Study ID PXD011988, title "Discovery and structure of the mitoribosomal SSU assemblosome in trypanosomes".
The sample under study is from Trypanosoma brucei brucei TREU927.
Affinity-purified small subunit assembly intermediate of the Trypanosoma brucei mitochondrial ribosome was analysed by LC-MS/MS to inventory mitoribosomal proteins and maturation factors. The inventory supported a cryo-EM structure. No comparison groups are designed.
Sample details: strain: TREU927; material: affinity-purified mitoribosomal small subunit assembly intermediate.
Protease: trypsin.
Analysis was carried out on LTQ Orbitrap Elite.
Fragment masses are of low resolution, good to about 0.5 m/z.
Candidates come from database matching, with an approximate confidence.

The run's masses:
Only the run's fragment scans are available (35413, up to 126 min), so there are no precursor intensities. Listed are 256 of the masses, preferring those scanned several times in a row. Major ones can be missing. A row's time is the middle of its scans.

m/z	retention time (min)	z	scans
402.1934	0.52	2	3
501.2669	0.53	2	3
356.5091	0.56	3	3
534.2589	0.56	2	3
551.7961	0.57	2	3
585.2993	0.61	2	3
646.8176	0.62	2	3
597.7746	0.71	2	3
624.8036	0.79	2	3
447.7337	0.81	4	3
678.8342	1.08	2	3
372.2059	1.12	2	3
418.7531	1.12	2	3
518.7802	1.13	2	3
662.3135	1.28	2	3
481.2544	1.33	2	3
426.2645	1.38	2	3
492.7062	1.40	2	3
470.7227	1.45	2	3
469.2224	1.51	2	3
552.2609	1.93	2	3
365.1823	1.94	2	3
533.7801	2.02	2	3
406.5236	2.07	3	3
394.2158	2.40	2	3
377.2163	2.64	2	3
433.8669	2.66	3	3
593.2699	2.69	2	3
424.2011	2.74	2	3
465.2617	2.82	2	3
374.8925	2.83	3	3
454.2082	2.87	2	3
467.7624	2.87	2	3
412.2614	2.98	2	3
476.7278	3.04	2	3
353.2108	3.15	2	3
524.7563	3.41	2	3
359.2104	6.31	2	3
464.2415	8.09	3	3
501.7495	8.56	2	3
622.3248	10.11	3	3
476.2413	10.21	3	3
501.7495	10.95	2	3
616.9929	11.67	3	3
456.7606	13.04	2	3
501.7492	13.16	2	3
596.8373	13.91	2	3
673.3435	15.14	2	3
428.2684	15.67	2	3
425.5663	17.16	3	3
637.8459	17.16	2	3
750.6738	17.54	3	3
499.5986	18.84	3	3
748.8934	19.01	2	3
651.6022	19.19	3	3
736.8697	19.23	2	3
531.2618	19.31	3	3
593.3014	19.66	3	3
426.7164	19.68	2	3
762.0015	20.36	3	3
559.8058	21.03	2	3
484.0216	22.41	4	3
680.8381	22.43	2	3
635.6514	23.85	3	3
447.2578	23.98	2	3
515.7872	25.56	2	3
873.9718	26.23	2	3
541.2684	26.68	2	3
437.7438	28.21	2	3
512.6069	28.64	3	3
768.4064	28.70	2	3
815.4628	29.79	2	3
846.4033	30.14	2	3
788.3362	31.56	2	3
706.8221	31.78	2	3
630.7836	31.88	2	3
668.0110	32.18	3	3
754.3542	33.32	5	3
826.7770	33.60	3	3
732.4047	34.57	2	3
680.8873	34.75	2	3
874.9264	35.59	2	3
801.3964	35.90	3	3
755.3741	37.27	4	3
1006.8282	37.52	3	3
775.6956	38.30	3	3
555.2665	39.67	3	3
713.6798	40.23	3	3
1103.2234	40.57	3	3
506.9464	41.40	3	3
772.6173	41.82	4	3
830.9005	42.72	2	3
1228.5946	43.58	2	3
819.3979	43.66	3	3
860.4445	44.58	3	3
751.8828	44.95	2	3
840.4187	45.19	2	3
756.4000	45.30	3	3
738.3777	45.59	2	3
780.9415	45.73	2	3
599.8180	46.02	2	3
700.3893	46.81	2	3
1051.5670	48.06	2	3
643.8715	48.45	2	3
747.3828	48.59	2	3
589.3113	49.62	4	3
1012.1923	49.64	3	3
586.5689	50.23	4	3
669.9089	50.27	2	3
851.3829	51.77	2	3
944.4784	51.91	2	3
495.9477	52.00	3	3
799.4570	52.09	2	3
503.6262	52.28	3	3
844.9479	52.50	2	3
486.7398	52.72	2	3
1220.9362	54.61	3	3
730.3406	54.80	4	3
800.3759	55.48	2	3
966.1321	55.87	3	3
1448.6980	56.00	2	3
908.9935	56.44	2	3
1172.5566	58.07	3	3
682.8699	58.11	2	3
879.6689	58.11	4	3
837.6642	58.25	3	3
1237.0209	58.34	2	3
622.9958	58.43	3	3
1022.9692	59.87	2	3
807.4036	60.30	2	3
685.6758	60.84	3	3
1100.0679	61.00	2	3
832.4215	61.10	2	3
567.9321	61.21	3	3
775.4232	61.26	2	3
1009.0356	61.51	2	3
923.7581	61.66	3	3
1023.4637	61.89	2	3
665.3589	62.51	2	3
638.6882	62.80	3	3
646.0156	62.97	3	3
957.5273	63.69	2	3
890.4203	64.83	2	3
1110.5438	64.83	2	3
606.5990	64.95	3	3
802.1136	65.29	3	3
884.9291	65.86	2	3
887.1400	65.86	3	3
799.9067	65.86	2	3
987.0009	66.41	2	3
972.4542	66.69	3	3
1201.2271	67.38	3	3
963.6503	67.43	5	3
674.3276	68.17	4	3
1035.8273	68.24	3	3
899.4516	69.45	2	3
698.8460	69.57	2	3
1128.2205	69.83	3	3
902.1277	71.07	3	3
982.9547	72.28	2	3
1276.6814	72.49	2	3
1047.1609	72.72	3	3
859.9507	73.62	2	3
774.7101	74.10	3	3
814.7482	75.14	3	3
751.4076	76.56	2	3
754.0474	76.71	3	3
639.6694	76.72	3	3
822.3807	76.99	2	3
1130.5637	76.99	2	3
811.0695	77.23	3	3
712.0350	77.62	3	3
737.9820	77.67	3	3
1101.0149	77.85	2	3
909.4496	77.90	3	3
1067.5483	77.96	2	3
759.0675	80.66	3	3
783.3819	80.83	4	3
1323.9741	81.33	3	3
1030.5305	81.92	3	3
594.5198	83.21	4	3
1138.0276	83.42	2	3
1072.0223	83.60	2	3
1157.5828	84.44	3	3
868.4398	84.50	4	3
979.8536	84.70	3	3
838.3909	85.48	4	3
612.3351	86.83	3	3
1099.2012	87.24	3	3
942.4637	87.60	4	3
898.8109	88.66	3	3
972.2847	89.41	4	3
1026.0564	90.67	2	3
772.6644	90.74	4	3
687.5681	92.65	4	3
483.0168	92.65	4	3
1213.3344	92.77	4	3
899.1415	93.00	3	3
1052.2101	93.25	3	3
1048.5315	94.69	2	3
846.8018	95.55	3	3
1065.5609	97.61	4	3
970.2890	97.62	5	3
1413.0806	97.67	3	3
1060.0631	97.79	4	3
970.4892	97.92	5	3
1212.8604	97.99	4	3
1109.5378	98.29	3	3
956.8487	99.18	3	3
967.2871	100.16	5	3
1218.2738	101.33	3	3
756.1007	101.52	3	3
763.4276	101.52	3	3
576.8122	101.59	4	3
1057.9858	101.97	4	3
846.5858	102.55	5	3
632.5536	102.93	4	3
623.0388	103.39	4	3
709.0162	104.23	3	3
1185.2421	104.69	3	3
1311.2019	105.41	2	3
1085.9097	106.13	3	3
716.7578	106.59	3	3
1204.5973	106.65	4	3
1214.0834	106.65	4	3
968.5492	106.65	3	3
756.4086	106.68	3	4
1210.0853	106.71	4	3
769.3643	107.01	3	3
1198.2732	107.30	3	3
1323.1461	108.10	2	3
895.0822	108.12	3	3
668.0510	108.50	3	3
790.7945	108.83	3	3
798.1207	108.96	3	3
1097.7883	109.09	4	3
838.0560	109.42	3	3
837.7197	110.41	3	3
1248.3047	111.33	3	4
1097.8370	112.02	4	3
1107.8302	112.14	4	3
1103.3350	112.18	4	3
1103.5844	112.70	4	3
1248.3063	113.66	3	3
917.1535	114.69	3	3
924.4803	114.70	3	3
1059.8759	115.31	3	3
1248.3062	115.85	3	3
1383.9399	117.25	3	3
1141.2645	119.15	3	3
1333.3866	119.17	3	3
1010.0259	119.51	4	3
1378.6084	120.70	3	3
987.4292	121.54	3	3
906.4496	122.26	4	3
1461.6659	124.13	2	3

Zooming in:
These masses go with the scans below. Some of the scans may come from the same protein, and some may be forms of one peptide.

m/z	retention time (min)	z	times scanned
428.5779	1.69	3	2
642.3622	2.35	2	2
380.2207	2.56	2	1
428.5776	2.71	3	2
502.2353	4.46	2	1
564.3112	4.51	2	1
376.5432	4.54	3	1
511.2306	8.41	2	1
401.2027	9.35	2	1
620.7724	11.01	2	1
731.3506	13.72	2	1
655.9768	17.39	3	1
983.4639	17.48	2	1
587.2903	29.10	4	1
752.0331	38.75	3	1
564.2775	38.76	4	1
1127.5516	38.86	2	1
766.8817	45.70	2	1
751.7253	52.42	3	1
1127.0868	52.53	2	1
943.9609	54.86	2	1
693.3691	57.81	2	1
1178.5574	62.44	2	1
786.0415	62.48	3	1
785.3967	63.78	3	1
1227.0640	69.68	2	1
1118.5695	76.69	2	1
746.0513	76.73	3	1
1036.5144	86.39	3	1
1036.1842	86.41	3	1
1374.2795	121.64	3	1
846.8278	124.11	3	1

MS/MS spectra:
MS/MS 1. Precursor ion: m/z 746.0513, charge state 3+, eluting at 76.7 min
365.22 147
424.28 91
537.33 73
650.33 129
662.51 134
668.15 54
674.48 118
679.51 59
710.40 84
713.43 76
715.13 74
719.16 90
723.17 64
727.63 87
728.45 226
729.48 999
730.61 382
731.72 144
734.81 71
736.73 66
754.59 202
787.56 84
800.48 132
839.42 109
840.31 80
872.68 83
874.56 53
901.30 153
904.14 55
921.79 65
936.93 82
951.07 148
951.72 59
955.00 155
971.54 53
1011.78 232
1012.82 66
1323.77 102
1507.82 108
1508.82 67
What each peak is: y(6) (729.48) | y(6)++ (365.22) | y(7) (800.48) | b(4) (424.28) | b(5) (537.33) | b(6) (650.33) | b(8) (874.56) | b(12) (1323.77) | b(12)++ (662.51) | b(13)++ (719.16) | b(14) (1507.82) | b(14)++ (754.59) | y(6) isotope (730.61) | b(14) isotope (1508.82)
Matches:
  (-17.03)-QLQALLSHYGNDLAPELSQR [90%]

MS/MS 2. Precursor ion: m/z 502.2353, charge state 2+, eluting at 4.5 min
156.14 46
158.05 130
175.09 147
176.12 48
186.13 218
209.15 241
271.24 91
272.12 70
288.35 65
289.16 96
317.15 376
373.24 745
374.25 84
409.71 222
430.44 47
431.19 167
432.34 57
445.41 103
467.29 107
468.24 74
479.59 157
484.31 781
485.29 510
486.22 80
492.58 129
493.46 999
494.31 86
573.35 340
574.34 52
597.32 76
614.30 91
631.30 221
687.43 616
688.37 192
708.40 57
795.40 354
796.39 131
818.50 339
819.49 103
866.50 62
What each peak is: y(1) (175.09) | y(3) (373.24) | y(5) (573.35) | y(6) (687.43) | y(7) (818.50) | y(7)++ (409.71) | y(8)++ (445.41) | b(2) (186.13) | b(3) (317.15) | b(4) (431.19) | b(6) (631.30) | b(6)-NH3 (614.30) | a(3) (289.16) | a(2) or y(1)-NH3 (158.05) | b(5)-H2O or y(4)-H2O (484.31) | p-H2O++ (493.46) | y(3) isotope (374.25) | b(4) isotope (432.34) | y(5) isotope (574.34) | y(6) isotope (688.37) | y(7) isotope (819.49)
Matches:
  NAMNAEPTR [99%]

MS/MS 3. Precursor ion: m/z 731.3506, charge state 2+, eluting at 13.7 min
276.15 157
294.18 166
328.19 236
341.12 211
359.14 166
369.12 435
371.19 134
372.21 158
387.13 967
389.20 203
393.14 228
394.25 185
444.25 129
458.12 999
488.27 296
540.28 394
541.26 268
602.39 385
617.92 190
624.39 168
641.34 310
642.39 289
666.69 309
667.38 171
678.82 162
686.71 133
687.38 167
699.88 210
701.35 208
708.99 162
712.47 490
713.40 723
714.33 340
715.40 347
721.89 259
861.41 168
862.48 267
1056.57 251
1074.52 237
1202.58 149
What each peak is: none made
Matches: not identified

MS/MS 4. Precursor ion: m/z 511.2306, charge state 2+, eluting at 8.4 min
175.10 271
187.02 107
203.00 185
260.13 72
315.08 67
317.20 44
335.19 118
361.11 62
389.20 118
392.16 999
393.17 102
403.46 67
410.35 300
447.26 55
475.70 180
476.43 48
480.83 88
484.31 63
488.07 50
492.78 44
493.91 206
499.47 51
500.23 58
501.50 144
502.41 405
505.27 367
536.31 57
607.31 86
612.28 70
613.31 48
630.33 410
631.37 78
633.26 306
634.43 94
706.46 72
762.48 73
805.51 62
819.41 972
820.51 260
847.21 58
What each peak is: y(2) (335.19) | y(3) (392.16) | y(4) (505.27) | y(5) (633.26) | y(6) (762.48) | y(7) (819.41) | y(7)++ (410.35) | y(8)++ (475.70) | b(2) (203.00) | b(3) (260.13) | b(4) (389.20) | b(6) (630.33) | b(5)-NH3 (500.23) | b(6)-H2O (612.28) | a(4) (361.11) | y(1) or a(2) (175.10) | p-H2O++ (502.41) | y(3) isotope (393.17) | b(6) isotope (631.37) | y(5) isotope (634.43) | y(7) isotope (820.51)
Matches:
  AMGEQIGC(+57.02)R [99%]

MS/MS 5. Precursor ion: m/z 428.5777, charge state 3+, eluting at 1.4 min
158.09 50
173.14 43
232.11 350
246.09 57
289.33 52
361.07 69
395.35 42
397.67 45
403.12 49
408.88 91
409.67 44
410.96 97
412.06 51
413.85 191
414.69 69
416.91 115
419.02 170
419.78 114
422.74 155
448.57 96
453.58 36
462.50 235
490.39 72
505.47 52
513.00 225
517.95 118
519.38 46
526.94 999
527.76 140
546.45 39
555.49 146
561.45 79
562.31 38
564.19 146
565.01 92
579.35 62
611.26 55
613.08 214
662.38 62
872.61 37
What each peak is: y(2) (232.11) | y(3) (361.07) | y(4) (490.39) | y(5) (561.45) | y(6) (662.38) | y(8) (872.61) | y(10)++ (564.19) | b(8)++ (462.50) | b(9)++ (526.94) | y(1)-NH3 (158.09) | b(3)-NH3 (395.35) | b(9)-H2O++ (517.95) | b(10)-H2O++ (546.45) | b(10)++ or y(10)-H2O++ (555.49) | p-H2O+++ (422.74) | y(5) isotope (562.31)
Matches:
  RVRPITAEEGR [99%]

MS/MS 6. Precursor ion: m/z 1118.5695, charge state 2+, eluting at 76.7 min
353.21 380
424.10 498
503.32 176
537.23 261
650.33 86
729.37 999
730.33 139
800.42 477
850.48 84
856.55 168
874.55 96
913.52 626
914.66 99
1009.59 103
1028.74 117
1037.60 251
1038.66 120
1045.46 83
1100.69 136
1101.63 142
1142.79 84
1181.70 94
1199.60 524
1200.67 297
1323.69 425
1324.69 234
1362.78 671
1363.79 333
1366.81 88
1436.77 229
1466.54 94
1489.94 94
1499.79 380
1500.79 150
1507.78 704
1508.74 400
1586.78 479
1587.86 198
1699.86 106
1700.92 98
Same neutral mass as scan 1, in a different charge state and at about the same time. Shared peaks include scan 1's b(4), b(5), b(6), b(8), b(12), b(14), y(6) and y(7).
What each peak is: y(4) (503.32) | y(6) (729.37) | y(7) (800.42) | y(8) (913.52) | y(9) (1028.74) | y(10) (1142.79) | y(11) (1199.60) | y(12) (1362.78) | y(13) (1499.79) | y(14) (1586.78) | y(15) (1699.86) | y(15)++ (850.48) | b(3) (353.21) | b(4) (424.10) | b(5) (537.23) | b(6) (650.33) | b(8) (874.55) | b(9) (1037.60) | b(12) (1323.69) | b(13) (1436.77) | b(14) (1507.78) | y(11)-H2O (1181.70) | b(8)-H2O (856.55) | a(9) (1009.59) | y(6) isotope (730.33) | y(8) isotope (914.66) | b(9) isotope (1038.66) | y(11) isotope (1200.67) | b(12) isotope (1324.69) | y(12) isotope (1363.79) | y(13) isotope (1500.79) | b(14) isotope (1508.74) | y(14) isotope (1587.86) | y(15) isotope (1700.92)
Matches:
  (-17.03)-QLQALLSHYGNDLAPELSQR [99%]

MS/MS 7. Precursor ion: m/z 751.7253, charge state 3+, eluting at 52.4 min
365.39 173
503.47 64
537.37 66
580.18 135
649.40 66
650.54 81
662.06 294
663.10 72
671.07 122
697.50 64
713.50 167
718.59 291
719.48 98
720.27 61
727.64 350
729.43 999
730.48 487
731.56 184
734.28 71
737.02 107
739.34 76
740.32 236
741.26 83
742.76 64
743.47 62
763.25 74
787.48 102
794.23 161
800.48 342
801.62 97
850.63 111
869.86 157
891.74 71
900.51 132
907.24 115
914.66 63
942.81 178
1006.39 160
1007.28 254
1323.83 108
Compared with scan 1, the neutral mass is about 17.02 Da heavier. The peaks in common include that scan's y(6), y(6)++ and y(7). Shifted by that mass, divided by the ion's charge: scan 1's b(8) to 891.74, b(12)++ to 671.07, b(13)++ to 727.64, b(14)++ to 763.25.
What each peak is: y(4) (503.47) | y(6) (729.43) | y(6)++ (365.39) | y(7) (800.48) | y(14)++ (794.23) | y(15)++ (850.63) | y(16)++ (907.24) | y(17)++ (942.81) | y(18)++ (1006.39) | b(8) (891.74) | b(12)++ (671.07) | b(13)++ (727.64) | b(14)++ (763.25) | b(5)-NH3 (537.37) | b(6)-H2O (649.40) | b(6)-NH3 (650.54) | b(12)-H2O++ (662.06) | b(13)-H2O++ (718.59) | y(6) isotope (730.48) | y(7) isotope (801.62)
Matches:
  QLQALLSHYGNDLAPELSQR [99%]

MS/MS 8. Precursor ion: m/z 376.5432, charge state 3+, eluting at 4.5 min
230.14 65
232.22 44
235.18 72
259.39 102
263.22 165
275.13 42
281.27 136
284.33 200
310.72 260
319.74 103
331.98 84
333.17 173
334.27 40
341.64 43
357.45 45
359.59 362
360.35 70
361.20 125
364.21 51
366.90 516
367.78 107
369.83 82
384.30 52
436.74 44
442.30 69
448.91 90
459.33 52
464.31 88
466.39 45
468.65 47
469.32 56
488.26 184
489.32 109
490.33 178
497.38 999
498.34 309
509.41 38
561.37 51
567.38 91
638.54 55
Against scan 5, this peptide measures about 156.10 Da lighter. Recurring here: that scan's y(2), y(3), y(4) and y(5). Moved by the same mass, divided by the ion's charge: that scan's b(8)++ to 384.30 (b(7)++ here), b(9)++ to 448.91 (b(8)++ here).
What each peak is: y(2) (232.22) | y(3) (361.20) | y(4) (490.33) | y(5) (561.37) | y(5)++ (281.27) | y(6)++ (331.98) | y(8)++ (436.74) | b(4) (466.39) | b(5) (567.38) | b(5)++ (284.33) | b(6) (638.54) | b(6)++ (319.74) | b(7)++ (384.30) | b(8)++ (448.91) | b(6)-H2O++ (310.72)
Matches:
  VRPITAEEGR [99%]

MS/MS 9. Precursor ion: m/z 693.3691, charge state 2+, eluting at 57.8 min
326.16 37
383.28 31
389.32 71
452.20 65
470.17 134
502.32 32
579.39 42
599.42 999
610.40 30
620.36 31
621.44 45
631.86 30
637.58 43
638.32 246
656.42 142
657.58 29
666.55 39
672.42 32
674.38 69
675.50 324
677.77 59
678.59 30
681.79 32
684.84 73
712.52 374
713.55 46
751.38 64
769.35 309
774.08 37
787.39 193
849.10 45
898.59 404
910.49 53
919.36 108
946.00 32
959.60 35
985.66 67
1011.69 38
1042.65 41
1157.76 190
What each peak is: none made
Matches: unassigned

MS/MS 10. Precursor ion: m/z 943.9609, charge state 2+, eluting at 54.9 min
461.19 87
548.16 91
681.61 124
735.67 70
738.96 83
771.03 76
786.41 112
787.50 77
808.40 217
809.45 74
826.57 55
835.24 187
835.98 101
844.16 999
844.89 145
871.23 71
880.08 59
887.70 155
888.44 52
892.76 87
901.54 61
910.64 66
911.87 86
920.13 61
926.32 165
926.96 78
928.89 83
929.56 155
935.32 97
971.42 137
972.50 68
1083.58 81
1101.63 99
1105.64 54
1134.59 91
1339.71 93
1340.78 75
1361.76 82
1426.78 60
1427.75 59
What each peak is: none made
Matches: no reliable match

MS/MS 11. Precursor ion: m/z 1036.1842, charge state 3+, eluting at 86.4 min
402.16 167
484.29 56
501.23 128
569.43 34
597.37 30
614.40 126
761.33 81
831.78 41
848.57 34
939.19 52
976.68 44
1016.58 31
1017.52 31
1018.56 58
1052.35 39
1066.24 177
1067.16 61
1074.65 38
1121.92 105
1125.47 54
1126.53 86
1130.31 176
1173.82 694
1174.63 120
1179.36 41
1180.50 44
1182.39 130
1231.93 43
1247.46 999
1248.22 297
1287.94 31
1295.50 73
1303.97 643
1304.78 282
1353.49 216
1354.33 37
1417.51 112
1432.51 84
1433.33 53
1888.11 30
What each peak is: y(19)++ (1066.24) | y(20)++ (1130.31) | y(21)++ (1173.82) | y(22)++ (1247.46) | y(22)+++ (831.78) | y(23)++ (1303.97) | y(24)++ (1353.49) | y(25)++ (1417.51) | b(3) (402.16) | b(4) (501.23) | b(5) (614.40) | b(6) (761.33) | b(7) (848.57) | b(8) (976.68) | b(25)++ (1432.51) | b(4)-NH3 (484.29) | b(5)-NH3 (597.37) | b(18)-H2O++ (1016.58)
Matches:
  C(+57.02)LQVIFSQANDMVAIVMEQKDDLVDPK [90%]

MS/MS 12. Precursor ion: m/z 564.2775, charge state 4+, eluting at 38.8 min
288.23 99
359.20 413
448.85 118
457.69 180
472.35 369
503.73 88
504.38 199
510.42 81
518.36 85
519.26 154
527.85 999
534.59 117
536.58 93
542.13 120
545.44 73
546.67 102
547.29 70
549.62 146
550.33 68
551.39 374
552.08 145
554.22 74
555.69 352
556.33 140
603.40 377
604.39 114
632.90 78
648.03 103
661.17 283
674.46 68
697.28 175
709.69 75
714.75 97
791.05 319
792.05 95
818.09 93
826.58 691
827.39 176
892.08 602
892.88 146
What each peak is: y(2) (288.23) | y(3) (359.20) | y(4) (472.35) | y(5) (603.40) | y(6) (674.46) | y(18)+++ (661.17) | y(19)+++ (714.75) | b(14)++ (791.05) | b(14)+++ (527.85) | b(15)++ (826.58) | b(15)+++ (551.39) | b(16)++ (892.08) | b(17)+++ (632.90) | y(5) isotope (604.39)
Matches:
  IC(+57.02)TSDQLTHHMANAAMIAIR [90%]

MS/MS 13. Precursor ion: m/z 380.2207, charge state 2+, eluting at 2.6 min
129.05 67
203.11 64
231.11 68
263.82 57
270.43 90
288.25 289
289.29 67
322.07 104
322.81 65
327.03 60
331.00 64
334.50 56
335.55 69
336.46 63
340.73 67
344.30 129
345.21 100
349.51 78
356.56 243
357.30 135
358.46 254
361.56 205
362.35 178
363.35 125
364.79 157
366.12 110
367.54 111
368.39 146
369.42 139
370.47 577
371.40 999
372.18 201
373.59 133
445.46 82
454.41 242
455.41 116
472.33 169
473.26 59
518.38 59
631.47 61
What each peak is: y(2) (288.25) | y(4) (518.38) | y(5) (631.47) | b(2) (129.05) | b(5) (472.33) | p-H2O++ (371.40) | b(5) isotope (473.26)
Matches:
  GALTELR [35%]

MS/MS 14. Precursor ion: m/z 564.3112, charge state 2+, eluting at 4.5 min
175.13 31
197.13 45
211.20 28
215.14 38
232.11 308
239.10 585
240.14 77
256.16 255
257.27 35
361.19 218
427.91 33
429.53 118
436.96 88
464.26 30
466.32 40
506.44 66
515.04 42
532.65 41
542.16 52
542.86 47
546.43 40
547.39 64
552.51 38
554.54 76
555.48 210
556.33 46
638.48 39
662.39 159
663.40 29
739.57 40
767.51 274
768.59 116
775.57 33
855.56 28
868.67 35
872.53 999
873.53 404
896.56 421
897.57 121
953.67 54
The same neutral mass as scan 8, in a different charge state and at about the same time. Recurring here: that scan's b(4), b(6), y(2), y(3) and y(8)++.
What each peak is: y(1) (175.13) | y(2) (232.11) | y(3) (361.19) | y(6) (662.39) | y(7) (775.57) | y(8) (872.53) | y(8)++ (436.96) | y(9)++ (515.04) | b(2) (256.16) | b(4) (466.32) | b(6) (638.48) | b(7) (767.51) | b(8) (896.56) | b(9) (953.67) | y(2)-NH3 (215.14) | y(8)-NH3 (855.56) | b(2)-NH3 (239.10) | a(7) (739.57) | p-H2O++ (555.48) | y(6) isotope (663.40) | b(7) isotope (768.59) | y(8) isotope (873.53) | b(8) isotope (897.57)
Matches:
  VRPITAEEGR [99%]

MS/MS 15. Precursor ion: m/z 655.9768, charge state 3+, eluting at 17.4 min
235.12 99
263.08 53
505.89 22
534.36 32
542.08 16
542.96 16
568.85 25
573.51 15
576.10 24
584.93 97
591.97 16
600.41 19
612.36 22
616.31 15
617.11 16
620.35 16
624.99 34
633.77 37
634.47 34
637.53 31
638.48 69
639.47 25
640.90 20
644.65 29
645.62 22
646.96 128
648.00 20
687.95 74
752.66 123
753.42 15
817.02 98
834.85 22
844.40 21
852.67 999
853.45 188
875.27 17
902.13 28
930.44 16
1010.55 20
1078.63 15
What each peak is: y(11)++ (644.65) | y(12)++ (687.95) | y(13)++ (752.66) | y(14)++ (817.02) | y(15)++ (852.67) | y(15)+++ (568.85) | b(2) (263.08) | y(10)-H2O++ (584.93) | a(2) (235.12)
Matches:
  YVAEESTNANWKPEEAK [99%]

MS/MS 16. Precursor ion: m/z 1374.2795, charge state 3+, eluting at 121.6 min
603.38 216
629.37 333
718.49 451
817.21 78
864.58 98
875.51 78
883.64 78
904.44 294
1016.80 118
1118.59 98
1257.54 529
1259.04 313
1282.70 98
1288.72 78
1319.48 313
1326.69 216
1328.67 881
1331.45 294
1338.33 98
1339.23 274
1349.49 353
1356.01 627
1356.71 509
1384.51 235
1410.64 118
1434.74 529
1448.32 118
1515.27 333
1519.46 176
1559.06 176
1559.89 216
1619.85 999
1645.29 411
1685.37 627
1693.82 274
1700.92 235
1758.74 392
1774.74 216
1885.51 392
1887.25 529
What each peak is: none made
Matches: no reliable match

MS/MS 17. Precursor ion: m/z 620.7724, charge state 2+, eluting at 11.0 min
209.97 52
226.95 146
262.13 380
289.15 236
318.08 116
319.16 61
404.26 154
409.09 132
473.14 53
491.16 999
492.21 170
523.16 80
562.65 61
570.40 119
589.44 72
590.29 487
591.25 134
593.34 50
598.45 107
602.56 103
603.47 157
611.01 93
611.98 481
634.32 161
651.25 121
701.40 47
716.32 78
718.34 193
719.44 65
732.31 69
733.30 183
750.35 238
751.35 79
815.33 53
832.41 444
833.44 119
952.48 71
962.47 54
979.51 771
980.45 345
What each peak is: y(3) (289.15) | y(4) (404.26) | y(5) (491.16) | y(6) (590.29) | y(7) (718.34) | y(8) (832.41) | y(9) (979.51) | y(10)++ (570.40) | b(2) (262.13) | b(3) (409.09) | b(4) (523.16) | b(5) (651.25) | b(6) (750.35) | b(8) (952.48) | y(5)-H2O (473.14) | y(7)-NH3 (701.40) | y(8)-NH3 (815.33) | y(9)-NH3 (962.47) | b(5)-NH3 (634.32) | b(6)-H2O (732.31) | b(6)-NH3 (733.30) | p-H2O++ (611.98) | y(5) isotope (492.21) | y(6) isotope (591.25) | y(7) isotope (719.44) | b(6) isotope (751.35) | y(8) isotope (833.44) | y(9) isotope (980.45)
Matches:
  TC(+57.02)FNQVSDGGR [99%]

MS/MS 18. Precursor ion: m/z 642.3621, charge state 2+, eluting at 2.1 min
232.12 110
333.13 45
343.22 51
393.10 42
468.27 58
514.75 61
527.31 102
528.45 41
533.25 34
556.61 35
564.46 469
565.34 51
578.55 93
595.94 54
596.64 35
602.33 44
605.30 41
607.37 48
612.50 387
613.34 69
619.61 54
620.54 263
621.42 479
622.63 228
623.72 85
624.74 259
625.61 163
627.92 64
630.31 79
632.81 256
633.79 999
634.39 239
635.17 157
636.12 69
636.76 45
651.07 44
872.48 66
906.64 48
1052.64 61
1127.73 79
Same neutral mass as scan 5, in a different charge state. Recurring here: that scan's y(2), y(8) and y(10)++.
What each peak is: y(2) (232.12) | y(8) (872.48) | y(9)++ (514.75) | y(10) (1127.73) | y(10)++ (564.46) | b(9) (1052.64) | y(3)-H2O (343.22) | b(5)-NH3 (605.30) | b(8)-NH3 (906.64) | p-H2O++ (633.79)
Matches:
  RVRPITAEEGR [99%]

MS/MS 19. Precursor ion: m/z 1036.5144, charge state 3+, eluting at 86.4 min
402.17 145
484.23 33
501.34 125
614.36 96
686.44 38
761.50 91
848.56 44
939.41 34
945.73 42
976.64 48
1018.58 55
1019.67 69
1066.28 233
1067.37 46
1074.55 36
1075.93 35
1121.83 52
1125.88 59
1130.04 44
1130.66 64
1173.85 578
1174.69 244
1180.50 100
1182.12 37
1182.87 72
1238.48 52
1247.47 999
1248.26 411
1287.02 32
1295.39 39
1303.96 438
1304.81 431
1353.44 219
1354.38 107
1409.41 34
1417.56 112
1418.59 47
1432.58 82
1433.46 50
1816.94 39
What each peak is: y(6) (686.44) | y(19)++ (1066.28) | y(20)++ (1130.04) | y(21)++ (1173.85) | y(22)++ (1247.47) | y(23)++ (1303.96) | y(24)++ (1353.44) | y(25)++ (1417.56) | b(3) (402.17) | b(4) (501.34) | b(5) (614.36) | b(6) (761.50) | b(7) (848.56) | b(8) (976.64) | b(25)++ (1432.58) | b(4)-NH3 (484.23) | a(9) (1019.67)
Matches:
  C(+57.02)LQVIFSQANDMVAIVMEQKDDLVDPK via the M+1 peak [65%]
  C(+57.02)LQVIFSQAN(+0.98)DMVAIVMEQKDDLVDPK [15%]
  C(+57.02)LQVIFSQANDMVAIVMEQ(+0.98)KDDLVDPK [10%]
A deamidated peptide is hard to tell from a heavier isotope of the unmodified one.

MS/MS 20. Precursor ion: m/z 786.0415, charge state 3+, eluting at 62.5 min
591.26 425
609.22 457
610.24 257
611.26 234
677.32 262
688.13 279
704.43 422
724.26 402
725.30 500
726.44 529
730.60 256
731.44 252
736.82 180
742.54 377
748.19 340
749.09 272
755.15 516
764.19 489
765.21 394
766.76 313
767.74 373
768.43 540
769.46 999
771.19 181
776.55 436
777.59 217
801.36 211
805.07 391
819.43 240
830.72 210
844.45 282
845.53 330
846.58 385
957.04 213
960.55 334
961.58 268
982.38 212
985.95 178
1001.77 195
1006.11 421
What each peak is: y(5) (591.26) | y(6) (704.43) | y(13)++ (688.13) | y(14)++ (769.46) | y(15)++ (805.07) | b(6) (677.32) | b(8) (819.43) | b(9) (982.38) | b(8)-H2O (801.36)
Matches:
  YTVAELAAYC(+57.02)GDGPALLDETAR [90%]

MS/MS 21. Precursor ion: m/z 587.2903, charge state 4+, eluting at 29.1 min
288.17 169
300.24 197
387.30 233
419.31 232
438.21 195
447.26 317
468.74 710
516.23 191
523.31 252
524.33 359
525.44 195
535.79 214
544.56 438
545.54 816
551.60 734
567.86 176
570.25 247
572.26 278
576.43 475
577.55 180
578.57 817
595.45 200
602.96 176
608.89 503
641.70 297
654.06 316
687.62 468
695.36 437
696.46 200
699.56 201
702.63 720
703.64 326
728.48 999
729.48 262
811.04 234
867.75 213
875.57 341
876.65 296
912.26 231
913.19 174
What each peak is: y(2) (288.17) | y(3) (387.30) | y(4) (524.33) | y(5) (595.45) | y(12)++ (702.63) | y(12)+++ (468.74) | y(14)+++ (551.60) | y(16)+++ (608.89) | y(18)+++ (687.62) | b(5) (523.31) | b(7) (695.36) | b(15)-H2O++ (811.04) | y(11)++ or b(12)++ (654.06) | b(17)++ or y(16)++ (912.26) | b(7) isotope (696.46)
Matches:
  ATNHVGDFTPHEC(+57.02)ATLAHVLR [99%]

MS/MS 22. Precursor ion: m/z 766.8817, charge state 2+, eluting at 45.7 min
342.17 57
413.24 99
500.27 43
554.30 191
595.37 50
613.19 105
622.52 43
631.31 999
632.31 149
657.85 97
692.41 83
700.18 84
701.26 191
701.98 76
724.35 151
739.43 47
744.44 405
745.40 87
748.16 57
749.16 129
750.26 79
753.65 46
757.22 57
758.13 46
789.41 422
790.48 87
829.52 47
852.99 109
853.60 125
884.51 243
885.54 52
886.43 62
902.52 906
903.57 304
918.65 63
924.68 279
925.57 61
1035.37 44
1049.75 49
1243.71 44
What each peak is: y(6) (631.31) | y(7) (744.44) | b(7) (789.41) | b(8) (902.52) | b(9)++ (500.27) | b(11) (1243.71) | b(11)++ (622.52) | b(8)-H2O (884.51) | y(6)-H2O or b(11)-H2O++ (613.19) | b(12)++ or y(12)-H2O++ (657.85) | y(6) isotope (632.31) | y(7) isotope (745.40) | b(7) isotope (790.48) | b(8) isotope (903.57)
Matches:
  EAFREGVLPDEASL [99%]

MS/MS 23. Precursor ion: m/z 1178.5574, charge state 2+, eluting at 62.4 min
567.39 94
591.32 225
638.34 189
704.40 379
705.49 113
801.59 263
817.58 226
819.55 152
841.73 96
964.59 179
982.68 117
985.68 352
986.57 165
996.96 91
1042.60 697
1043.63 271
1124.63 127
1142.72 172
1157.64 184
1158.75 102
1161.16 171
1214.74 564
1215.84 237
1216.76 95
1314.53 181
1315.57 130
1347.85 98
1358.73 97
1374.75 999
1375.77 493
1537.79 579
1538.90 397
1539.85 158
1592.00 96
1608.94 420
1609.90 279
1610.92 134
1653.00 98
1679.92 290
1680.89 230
Same neutral mass as scan 20, in a different charge state and at about the same time. Shared peaks include scan 20's b(8), b(9), y(5) and y(6).
What each peak is: y(5) (591.32) | y(6) (704.40) | y(7) (817.58) | y(9) (985.68) | y(10) (1042.60) | y(11) (1157.64) | y(12) (1214.74) | y(13) (1374.75) | y(14) (1537.79) | y(15) (1608.94) | y(16) (1679.92) | y(19)++ (996.96) | b(8) (819.55) | b(9) (982.68) | b(10) (1142.72) | b(12) (1314.53) | b(16) (1653.00) | b(8)-H2O (801.59) | b(9)-H2O (964.59) | b(10)-H2O (1124.63) | y(6) isotope (705.49) | y(9) isotope (986.57) | y(10) isotope (1043.63) | y(11) isotope (1158.75) | y(12) isotope (1215.84) | b(12) isotope (1315.57) | y(13) isotope (1375.77) | y(14) isotope (1538.90) | y(15) isotope (1609.90) | y(16) isotope (1680.89)
Matches:
  YTVAELAAYC(+57.02)GDGPALLDETAR [99%]

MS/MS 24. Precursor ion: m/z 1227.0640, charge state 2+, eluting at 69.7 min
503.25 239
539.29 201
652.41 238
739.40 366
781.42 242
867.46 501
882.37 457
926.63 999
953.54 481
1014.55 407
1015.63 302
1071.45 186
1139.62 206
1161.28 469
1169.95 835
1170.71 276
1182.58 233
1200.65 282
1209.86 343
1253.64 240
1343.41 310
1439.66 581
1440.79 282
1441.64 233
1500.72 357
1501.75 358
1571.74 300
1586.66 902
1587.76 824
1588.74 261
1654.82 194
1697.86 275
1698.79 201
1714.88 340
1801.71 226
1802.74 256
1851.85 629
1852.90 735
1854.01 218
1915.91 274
What each peak is: y(5) (539.29) | y(6) (652.41) | y(7) (781.42) | y(8) (882.37) | y(9) (953.54) | y(10) (1139.62) | y(11) (1253.64) | y(13) (1439.66) | y(14) (1586.66) | y(15) (1714.88) | y(16) (1851.85) | y(16)++ (926.63) | y(20)++ (1169.95) | b(4) (503.25) | b(6) (739.40) | b(7) (867.46) | b(8) (1014.55) | b(9) (1071.45) | b(10) (1200.65) | b(12) (1500.72) | b(13) (1571.74) | b(15) (1801.71) | y(15)-NH3 (1697.86) | b(10)-H2O (1182.58) | b(14)-H2O (1654.82) | b(8) isotope (1015.63) | y(13) isotope (1440.79) | b(12) isotope (1501.75) | y(14) isotope (1587.76) | y(15)-NH3 isotope (1698.79) | b(15) isotope (1802.74) | y(16) isotope (1852.90)
Matches:
  DC(+57.02)NIVHQFGENWATELSAYAK [99%]

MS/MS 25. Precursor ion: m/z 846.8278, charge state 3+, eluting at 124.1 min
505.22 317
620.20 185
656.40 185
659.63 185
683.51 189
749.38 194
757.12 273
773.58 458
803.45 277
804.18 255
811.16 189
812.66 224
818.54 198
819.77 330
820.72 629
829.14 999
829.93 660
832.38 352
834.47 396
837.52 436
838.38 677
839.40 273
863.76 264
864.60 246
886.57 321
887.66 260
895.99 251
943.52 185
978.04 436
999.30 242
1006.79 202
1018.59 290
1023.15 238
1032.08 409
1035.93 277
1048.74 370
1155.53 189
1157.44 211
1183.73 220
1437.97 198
What each peak is: y(7) (773.58) | y(8) (886.57) | y(17)++ (895.99) | y(21)++ (1155.53) | b(6) (749.38)
Matches:
  LDEVEYPALPVILSILDVVVTLK [45%]

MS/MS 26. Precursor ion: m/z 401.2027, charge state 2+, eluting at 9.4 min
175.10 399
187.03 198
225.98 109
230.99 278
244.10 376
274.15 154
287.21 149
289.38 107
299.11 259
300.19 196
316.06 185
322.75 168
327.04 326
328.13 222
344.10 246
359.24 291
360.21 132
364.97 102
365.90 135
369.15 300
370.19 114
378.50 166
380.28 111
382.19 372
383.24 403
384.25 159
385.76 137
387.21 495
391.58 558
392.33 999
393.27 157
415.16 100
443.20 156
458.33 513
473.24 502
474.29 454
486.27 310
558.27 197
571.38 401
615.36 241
What each peak is: y(2) (244.10) | y(3) (359.24) | y(4) (458.33) | y(5) (571.38) | b(2) (230.99) | b(3) (344.10) | b(4) (443.20) | b(5) (558.27) | p-H2O++ (392.33)
Matches:
  DDLVDPK [95%]

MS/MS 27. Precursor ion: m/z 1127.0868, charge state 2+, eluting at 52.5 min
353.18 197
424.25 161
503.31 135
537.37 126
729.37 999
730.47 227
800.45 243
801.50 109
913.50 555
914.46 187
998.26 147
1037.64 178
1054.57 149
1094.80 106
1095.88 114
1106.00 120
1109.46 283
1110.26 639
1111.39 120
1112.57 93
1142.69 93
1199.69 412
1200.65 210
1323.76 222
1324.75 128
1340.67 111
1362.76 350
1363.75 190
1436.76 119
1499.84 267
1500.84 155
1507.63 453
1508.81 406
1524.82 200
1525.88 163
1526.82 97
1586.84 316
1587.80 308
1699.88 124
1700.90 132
The same neutral mass as scan 7, in a different charge state and at about the same time. Recurring here: scan 7's y(4), y(6) and y(7).
What each peak is: y(4) (503.31) | y(6) (729.37) | y(7) (800.45) | y(8) (913.50) | y(10) (1142.69) | y(11) (1199.69) | y(12) (1362.76) | y(13) (1499.84) | y(14) (1586.84) | y(15) (1699.88) | b(9) (1054.57) | b(12) (1340.67) | b(14) (1524.82) | b(3)-NH3 (353.18) | b(4)-NH3 (424.25) | b(5)-NH3 (537.37) | b(9)-NH3 (1037.64) | b(12)-NH3 (1323.76) | b(13)-NH3 (1436.76) | y(6) isotope (730.47) | y(7) isotope (801.50) | y(8) isotope (914.46) | y(11) isotope (1200.65) | b(12)-NH3 isotope (1324.75) | y(12) isotope (1363.75) | y(13) isotope (1500.84) | b(14) isotope (1525.88) | y(14) isotope (1587.80) | y(15) isotope (1700.90)
Matches:
  QLQALLSHYGNDLAPELSQR [99%]

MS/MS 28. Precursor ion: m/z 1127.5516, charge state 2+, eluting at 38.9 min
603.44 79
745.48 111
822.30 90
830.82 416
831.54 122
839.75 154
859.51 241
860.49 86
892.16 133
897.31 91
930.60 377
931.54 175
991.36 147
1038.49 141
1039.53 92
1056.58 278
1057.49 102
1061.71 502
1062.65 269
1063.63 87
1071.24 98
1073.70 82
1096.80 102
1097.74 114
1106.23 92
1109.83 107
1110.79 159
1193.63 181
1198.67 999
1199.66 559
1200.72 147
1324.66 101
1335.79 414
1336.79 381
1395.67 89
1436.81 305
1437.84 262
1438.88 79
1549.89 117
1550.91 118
What each peak is: y(5) (603.44) | y(7) (745.48) | y(8) (859.51) | y(9) (930.60) | y(10) (1061.71) | y(11) (1198.67) | y(12) (1335.79) | y(13) (1436.81) | y(14) (1549.89) | y(15)++ (839.75) | y(16)++ (897.31) | y(18)++ (991.36) | y(19)++ (1071.24) | b(9) (1056.58) | b(10) (1193.63) | b(11) (1324.66) | b(12) (1395.67) | b(16)++ (892.16) | b(9)-H2O (1038.49) | y(8) isotope (860.49) | y(9) isotope (931.54) | b(9) isotope (1057.49) | y(10) isotope (1062.65) | y(11) isotope (1199.66) | y(12) isotope (1336.79) | y(13) isotope (1437.84) | y(14) isotope (1550.91)
Matches:
  IC(+57.02)TSDQLTHHMANAAMIAIR [99%]

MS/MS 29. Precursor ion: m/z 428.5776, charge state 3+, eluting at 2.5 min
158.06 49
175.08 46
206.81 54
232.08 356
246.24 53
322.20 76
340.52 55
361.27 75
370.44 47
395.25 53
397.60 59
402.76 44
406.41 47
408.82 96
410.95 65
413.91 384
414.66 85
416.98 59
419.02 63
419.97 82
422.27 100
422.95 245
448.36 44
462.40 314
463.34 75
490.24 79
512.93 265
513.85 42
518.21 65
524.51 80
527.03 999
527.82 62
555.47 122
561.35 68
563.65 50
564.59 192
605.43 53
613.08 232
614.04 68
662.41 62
The same precursor as scan 5. Shared peaks include scan 5's b(8)++, b(9)++, y(2), y(3), y(4), y(5), y(6) and y(10)++.
What each peak is: y(2) (232.08) | y(3) (361.27) | y(4) (490.24) | y(5) (561.35) | y(6) (662.41) | y(10)++ (564.59) | b(8)++ (462.40) | b(9)++ (527.03) | b(5)-NH3 (605.43) | b(10)++ or y(10)-H2O++ (555.47) | p-H2O+++ (422.95)
Matches:
  RVRPITAEEGR [99%]

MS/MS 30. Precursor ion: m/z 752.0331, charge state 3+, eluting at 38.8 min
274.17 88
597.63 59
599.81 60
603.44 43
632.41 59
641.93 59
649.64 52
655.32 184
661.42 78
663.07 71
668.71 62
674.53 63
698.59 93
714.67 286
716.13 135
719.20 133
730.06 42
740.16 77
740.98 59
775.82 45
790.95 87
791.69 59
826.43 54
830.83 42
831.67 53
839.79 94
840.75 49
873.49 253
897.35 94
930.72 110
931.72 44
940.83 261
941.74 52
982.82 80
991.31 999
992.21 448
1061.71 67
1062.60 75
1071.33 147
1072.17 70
Same neutral mass as scan 12, in a different charge state and at about the same time. Shared peaks include that scan's b(14)++, b(15)++, y(5), y(6) and y(19)+++.
What each peak is: y(5) (603.44) | y(6) (674.53) | y(9) (930.72) | y(10) (1061.71) | y(12)++ (668.71) | y(13)++ (719.20) | y(14)++ (775.82) | y(15)++ (839.79) | y(16)++ (897.35) | y(17)++ (940.83) | y(18)++ (991.31) | y(19)++ (1071.33) | y(19)+++ (714.67) | b(2) (274.17) | b(10)++ (597.63) | b(11)++ (663.07) | b(12)++ (698.59) | b(14)++ (790.95) | b(15)++ (826.43) | y(18)-H2O+++ (655.32) | y(9) isotope (931.72)
Matches:
  IC(+57.02)TSDQLTHHMANAAMIAIR [99%]

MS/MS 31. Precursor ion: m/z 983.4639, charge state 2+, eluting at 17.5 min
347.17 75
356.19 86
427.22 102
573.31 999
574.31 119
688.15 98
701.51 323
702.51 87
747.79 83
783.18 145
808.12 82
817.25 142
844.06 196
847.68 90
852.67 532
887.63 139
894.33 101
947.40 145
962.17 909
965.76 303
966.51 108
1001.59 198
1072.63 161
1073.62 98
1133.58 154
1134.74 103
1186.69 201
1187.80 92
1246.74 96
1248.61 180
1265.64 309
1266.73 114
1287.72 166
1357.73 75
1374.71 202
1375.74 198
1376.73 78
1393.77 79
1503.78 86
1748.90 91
Same neutral mass as scan 15, at another charge and at about the same time. Recurring here: scan 15's y(12)++, y(14)++ and y(15)++.
What each peak is: y(3) (347.17) | y(5) (573.31) | y(6) (701.51) | y(7) (887.63) | y(8) (1001.59) | y(9) (1072.63) | y(10) (1186.69) | y(11) (1287.72) | y(12) (1374.71) | y(12)++ (688.15) | y(13) (1503.78) | y(14)++ (817.25) | y(15)++ (852.67) | b(8) (894.33) | b(11) (1265.64) | b(12) (1393.77) | b(15) (1748.90) | y(12)-NH3 (1357.73) | y(14)-H2O++ (808.12) | b(9)-H2O (947.40) | b(11)-NH3 (1248.61) | y(6) isotope (702.51) | y(9) isotope (1073.62) | y(10) isotope (1187.80) | b(11) isotope (1266.73)
Matches:
  YVAEESTNANWKPEEAK [99%]

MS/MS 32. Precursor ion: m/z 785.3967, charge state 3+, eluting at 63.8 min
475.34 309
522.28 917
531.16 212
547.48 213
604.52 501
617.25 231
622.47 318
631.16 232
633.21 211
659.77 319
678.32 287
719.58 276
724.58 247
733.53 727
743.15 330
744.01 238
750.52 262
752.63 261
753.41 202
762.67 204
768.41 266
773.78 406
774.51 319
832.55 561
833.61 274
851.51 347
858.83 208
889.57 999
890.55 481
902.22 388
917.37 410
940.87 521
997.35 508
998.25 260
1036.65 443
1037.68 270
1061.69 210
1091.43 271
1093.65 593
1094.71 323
What each peak is: y(8) (832.55) | y(9) (889.57) | y(10) (1036.65) | y(15)++ (773.78) | b(11)++ (659.77) | b(12)++ (733.53) | b(12)-H2O++ (724.58) | y(11)++ or b(8)++ (547.48) | y(11) or b(8) (1093.65) | y(8) isotope (833.61) | y(9) isotope (890.55) | y(10) isotope (1037.68)
Matches:
  EARC(+57.02)YKERPAGFGTTEIVGGR [90%]

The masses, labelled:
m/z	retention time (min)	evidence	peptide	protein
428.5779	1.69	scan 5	RVRPITAEEGR	Tb07.29K4.480
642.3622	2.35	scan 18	RVRPITAEEGR	Tb07.29K4.480
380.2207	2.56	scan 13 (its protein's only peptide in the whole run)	GALTELR (only a guess)	28H13.420, if the peptide is right (rests on one peptide)
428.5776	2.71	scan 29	RVRPITAEEGR	Tb07.29K4.480
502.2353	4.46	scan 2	NAMNAEPTR	Tb07.29K4.480
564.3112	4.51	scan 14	VRPITAEEGR	Tb07.29K4.480
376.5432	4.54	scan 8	VRPITAEEGR	Tb07.29K4.480
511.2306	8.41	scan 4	AMGEQIGC(+57.02)R	Tb07.29K4.480
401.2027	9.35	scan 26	DDLVDPK	Tb07.29K4.480
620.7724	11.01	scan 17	TC(+57.02)FNQVSDGGR	Tb07.29K4.480
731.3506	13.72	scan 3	unknown	-
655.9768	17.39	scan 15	YVAEESTNANWKPEEAK	Uncharacterized protein (Q389Z3)
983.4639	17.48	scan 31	YVAEESTNANWKPEEAK	Uncharacterized protein (Q389Z3)
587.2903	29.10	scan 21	ATNHVGDFTPHEC(+57.02)ATLAHVLR	Tb07.29K4.480
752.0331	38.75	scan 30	IC(+57.02)TSDQLTHHMANAAMIAIR	Tb07.29K4.480
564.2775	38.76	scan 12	IC(+57.02)TSDQLTHHMANAAMIAIR	Tb07.29K4.480
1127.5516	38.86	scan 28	IC(+57.02)TSDQLTHHMANAAMIAIR	Tb07.29K4.480
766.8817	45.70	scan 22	EAFREGVLPDEASL	Tb07.29K4.480
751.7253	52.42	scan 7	QLQALLSHYGNDLAPELSQR	Tb07.29K4.480
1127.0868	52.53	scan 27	QLQALLSHYGNDLAPELSQR	Tb07.29K4.480
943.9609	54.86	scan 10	unknown	-
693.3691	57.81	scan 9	unknown	-
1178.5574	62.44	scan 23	YTVAELAAYC(+57.02)GDGPALLDETAR	Uncharacterized protein (Q389Z3)
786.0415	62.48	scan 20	YTVAELAAYC(+57.02)GDGPALLDETAR	Uncharacterized protein (Q389Z3)
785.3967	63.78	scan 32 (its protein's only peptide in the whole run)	EARC(+57.02)YKERPAGFGTTEIVGGR	Uncharacterized protein (Q384J5) (rests on one peptide)
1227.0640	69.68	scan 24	DC(+57.02)NIVHQFGENWATELSAYAK	Uncharacterized protein (Q389Z3)
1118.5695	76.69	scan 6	(-17.03)-QLQALLSHYGNDLAPELSQR	Tb07.29K4.480
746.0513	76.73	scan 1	(-17.03)-QLQALLSHYGNDLAPELSQR	Tb07.29K4.480
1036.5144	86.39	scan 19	C(+57.02)LQVIFSQANDMVAIVMEQKDDLVDPK via the M+1 peak (uncertain)	Tb07.29K4.480
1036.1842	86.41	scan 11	C(+57.02)LQVIFSQANDMVAIVMEQKDDLVDPK	Tb07.29K4.480
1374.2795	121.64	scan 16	unknown	-
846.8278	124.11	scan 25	LDEVEYPALPVILSILDVVVTLK (only a guess)	Tb07.29K4.480, if the peptide is right

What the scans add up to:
- Scans 1, 2, 4, 5, 6, 7, 8, 11, 12, 14, 17, 18, 19, 21, 22, 26, 27, 28, 29 and 30: 11 peptides of Mitochondrial RNA binding complex 1 subunit domain-containing protein (Tb07.29K4.480, Q57VS6). These scans cover residues 348-368, 385-424, 429-437, 467-493, 497-527 and 530-543 of its 543 residues. Scan 25 may belong here too.
- Scans 15, 20, 23, 24 and 31: 3 peptides of Uncharacterized protein (Tb10.6k15.0480, Q389Z3). These scans cover residues 45-65, 87-108 and 130-146 of its 157 residues.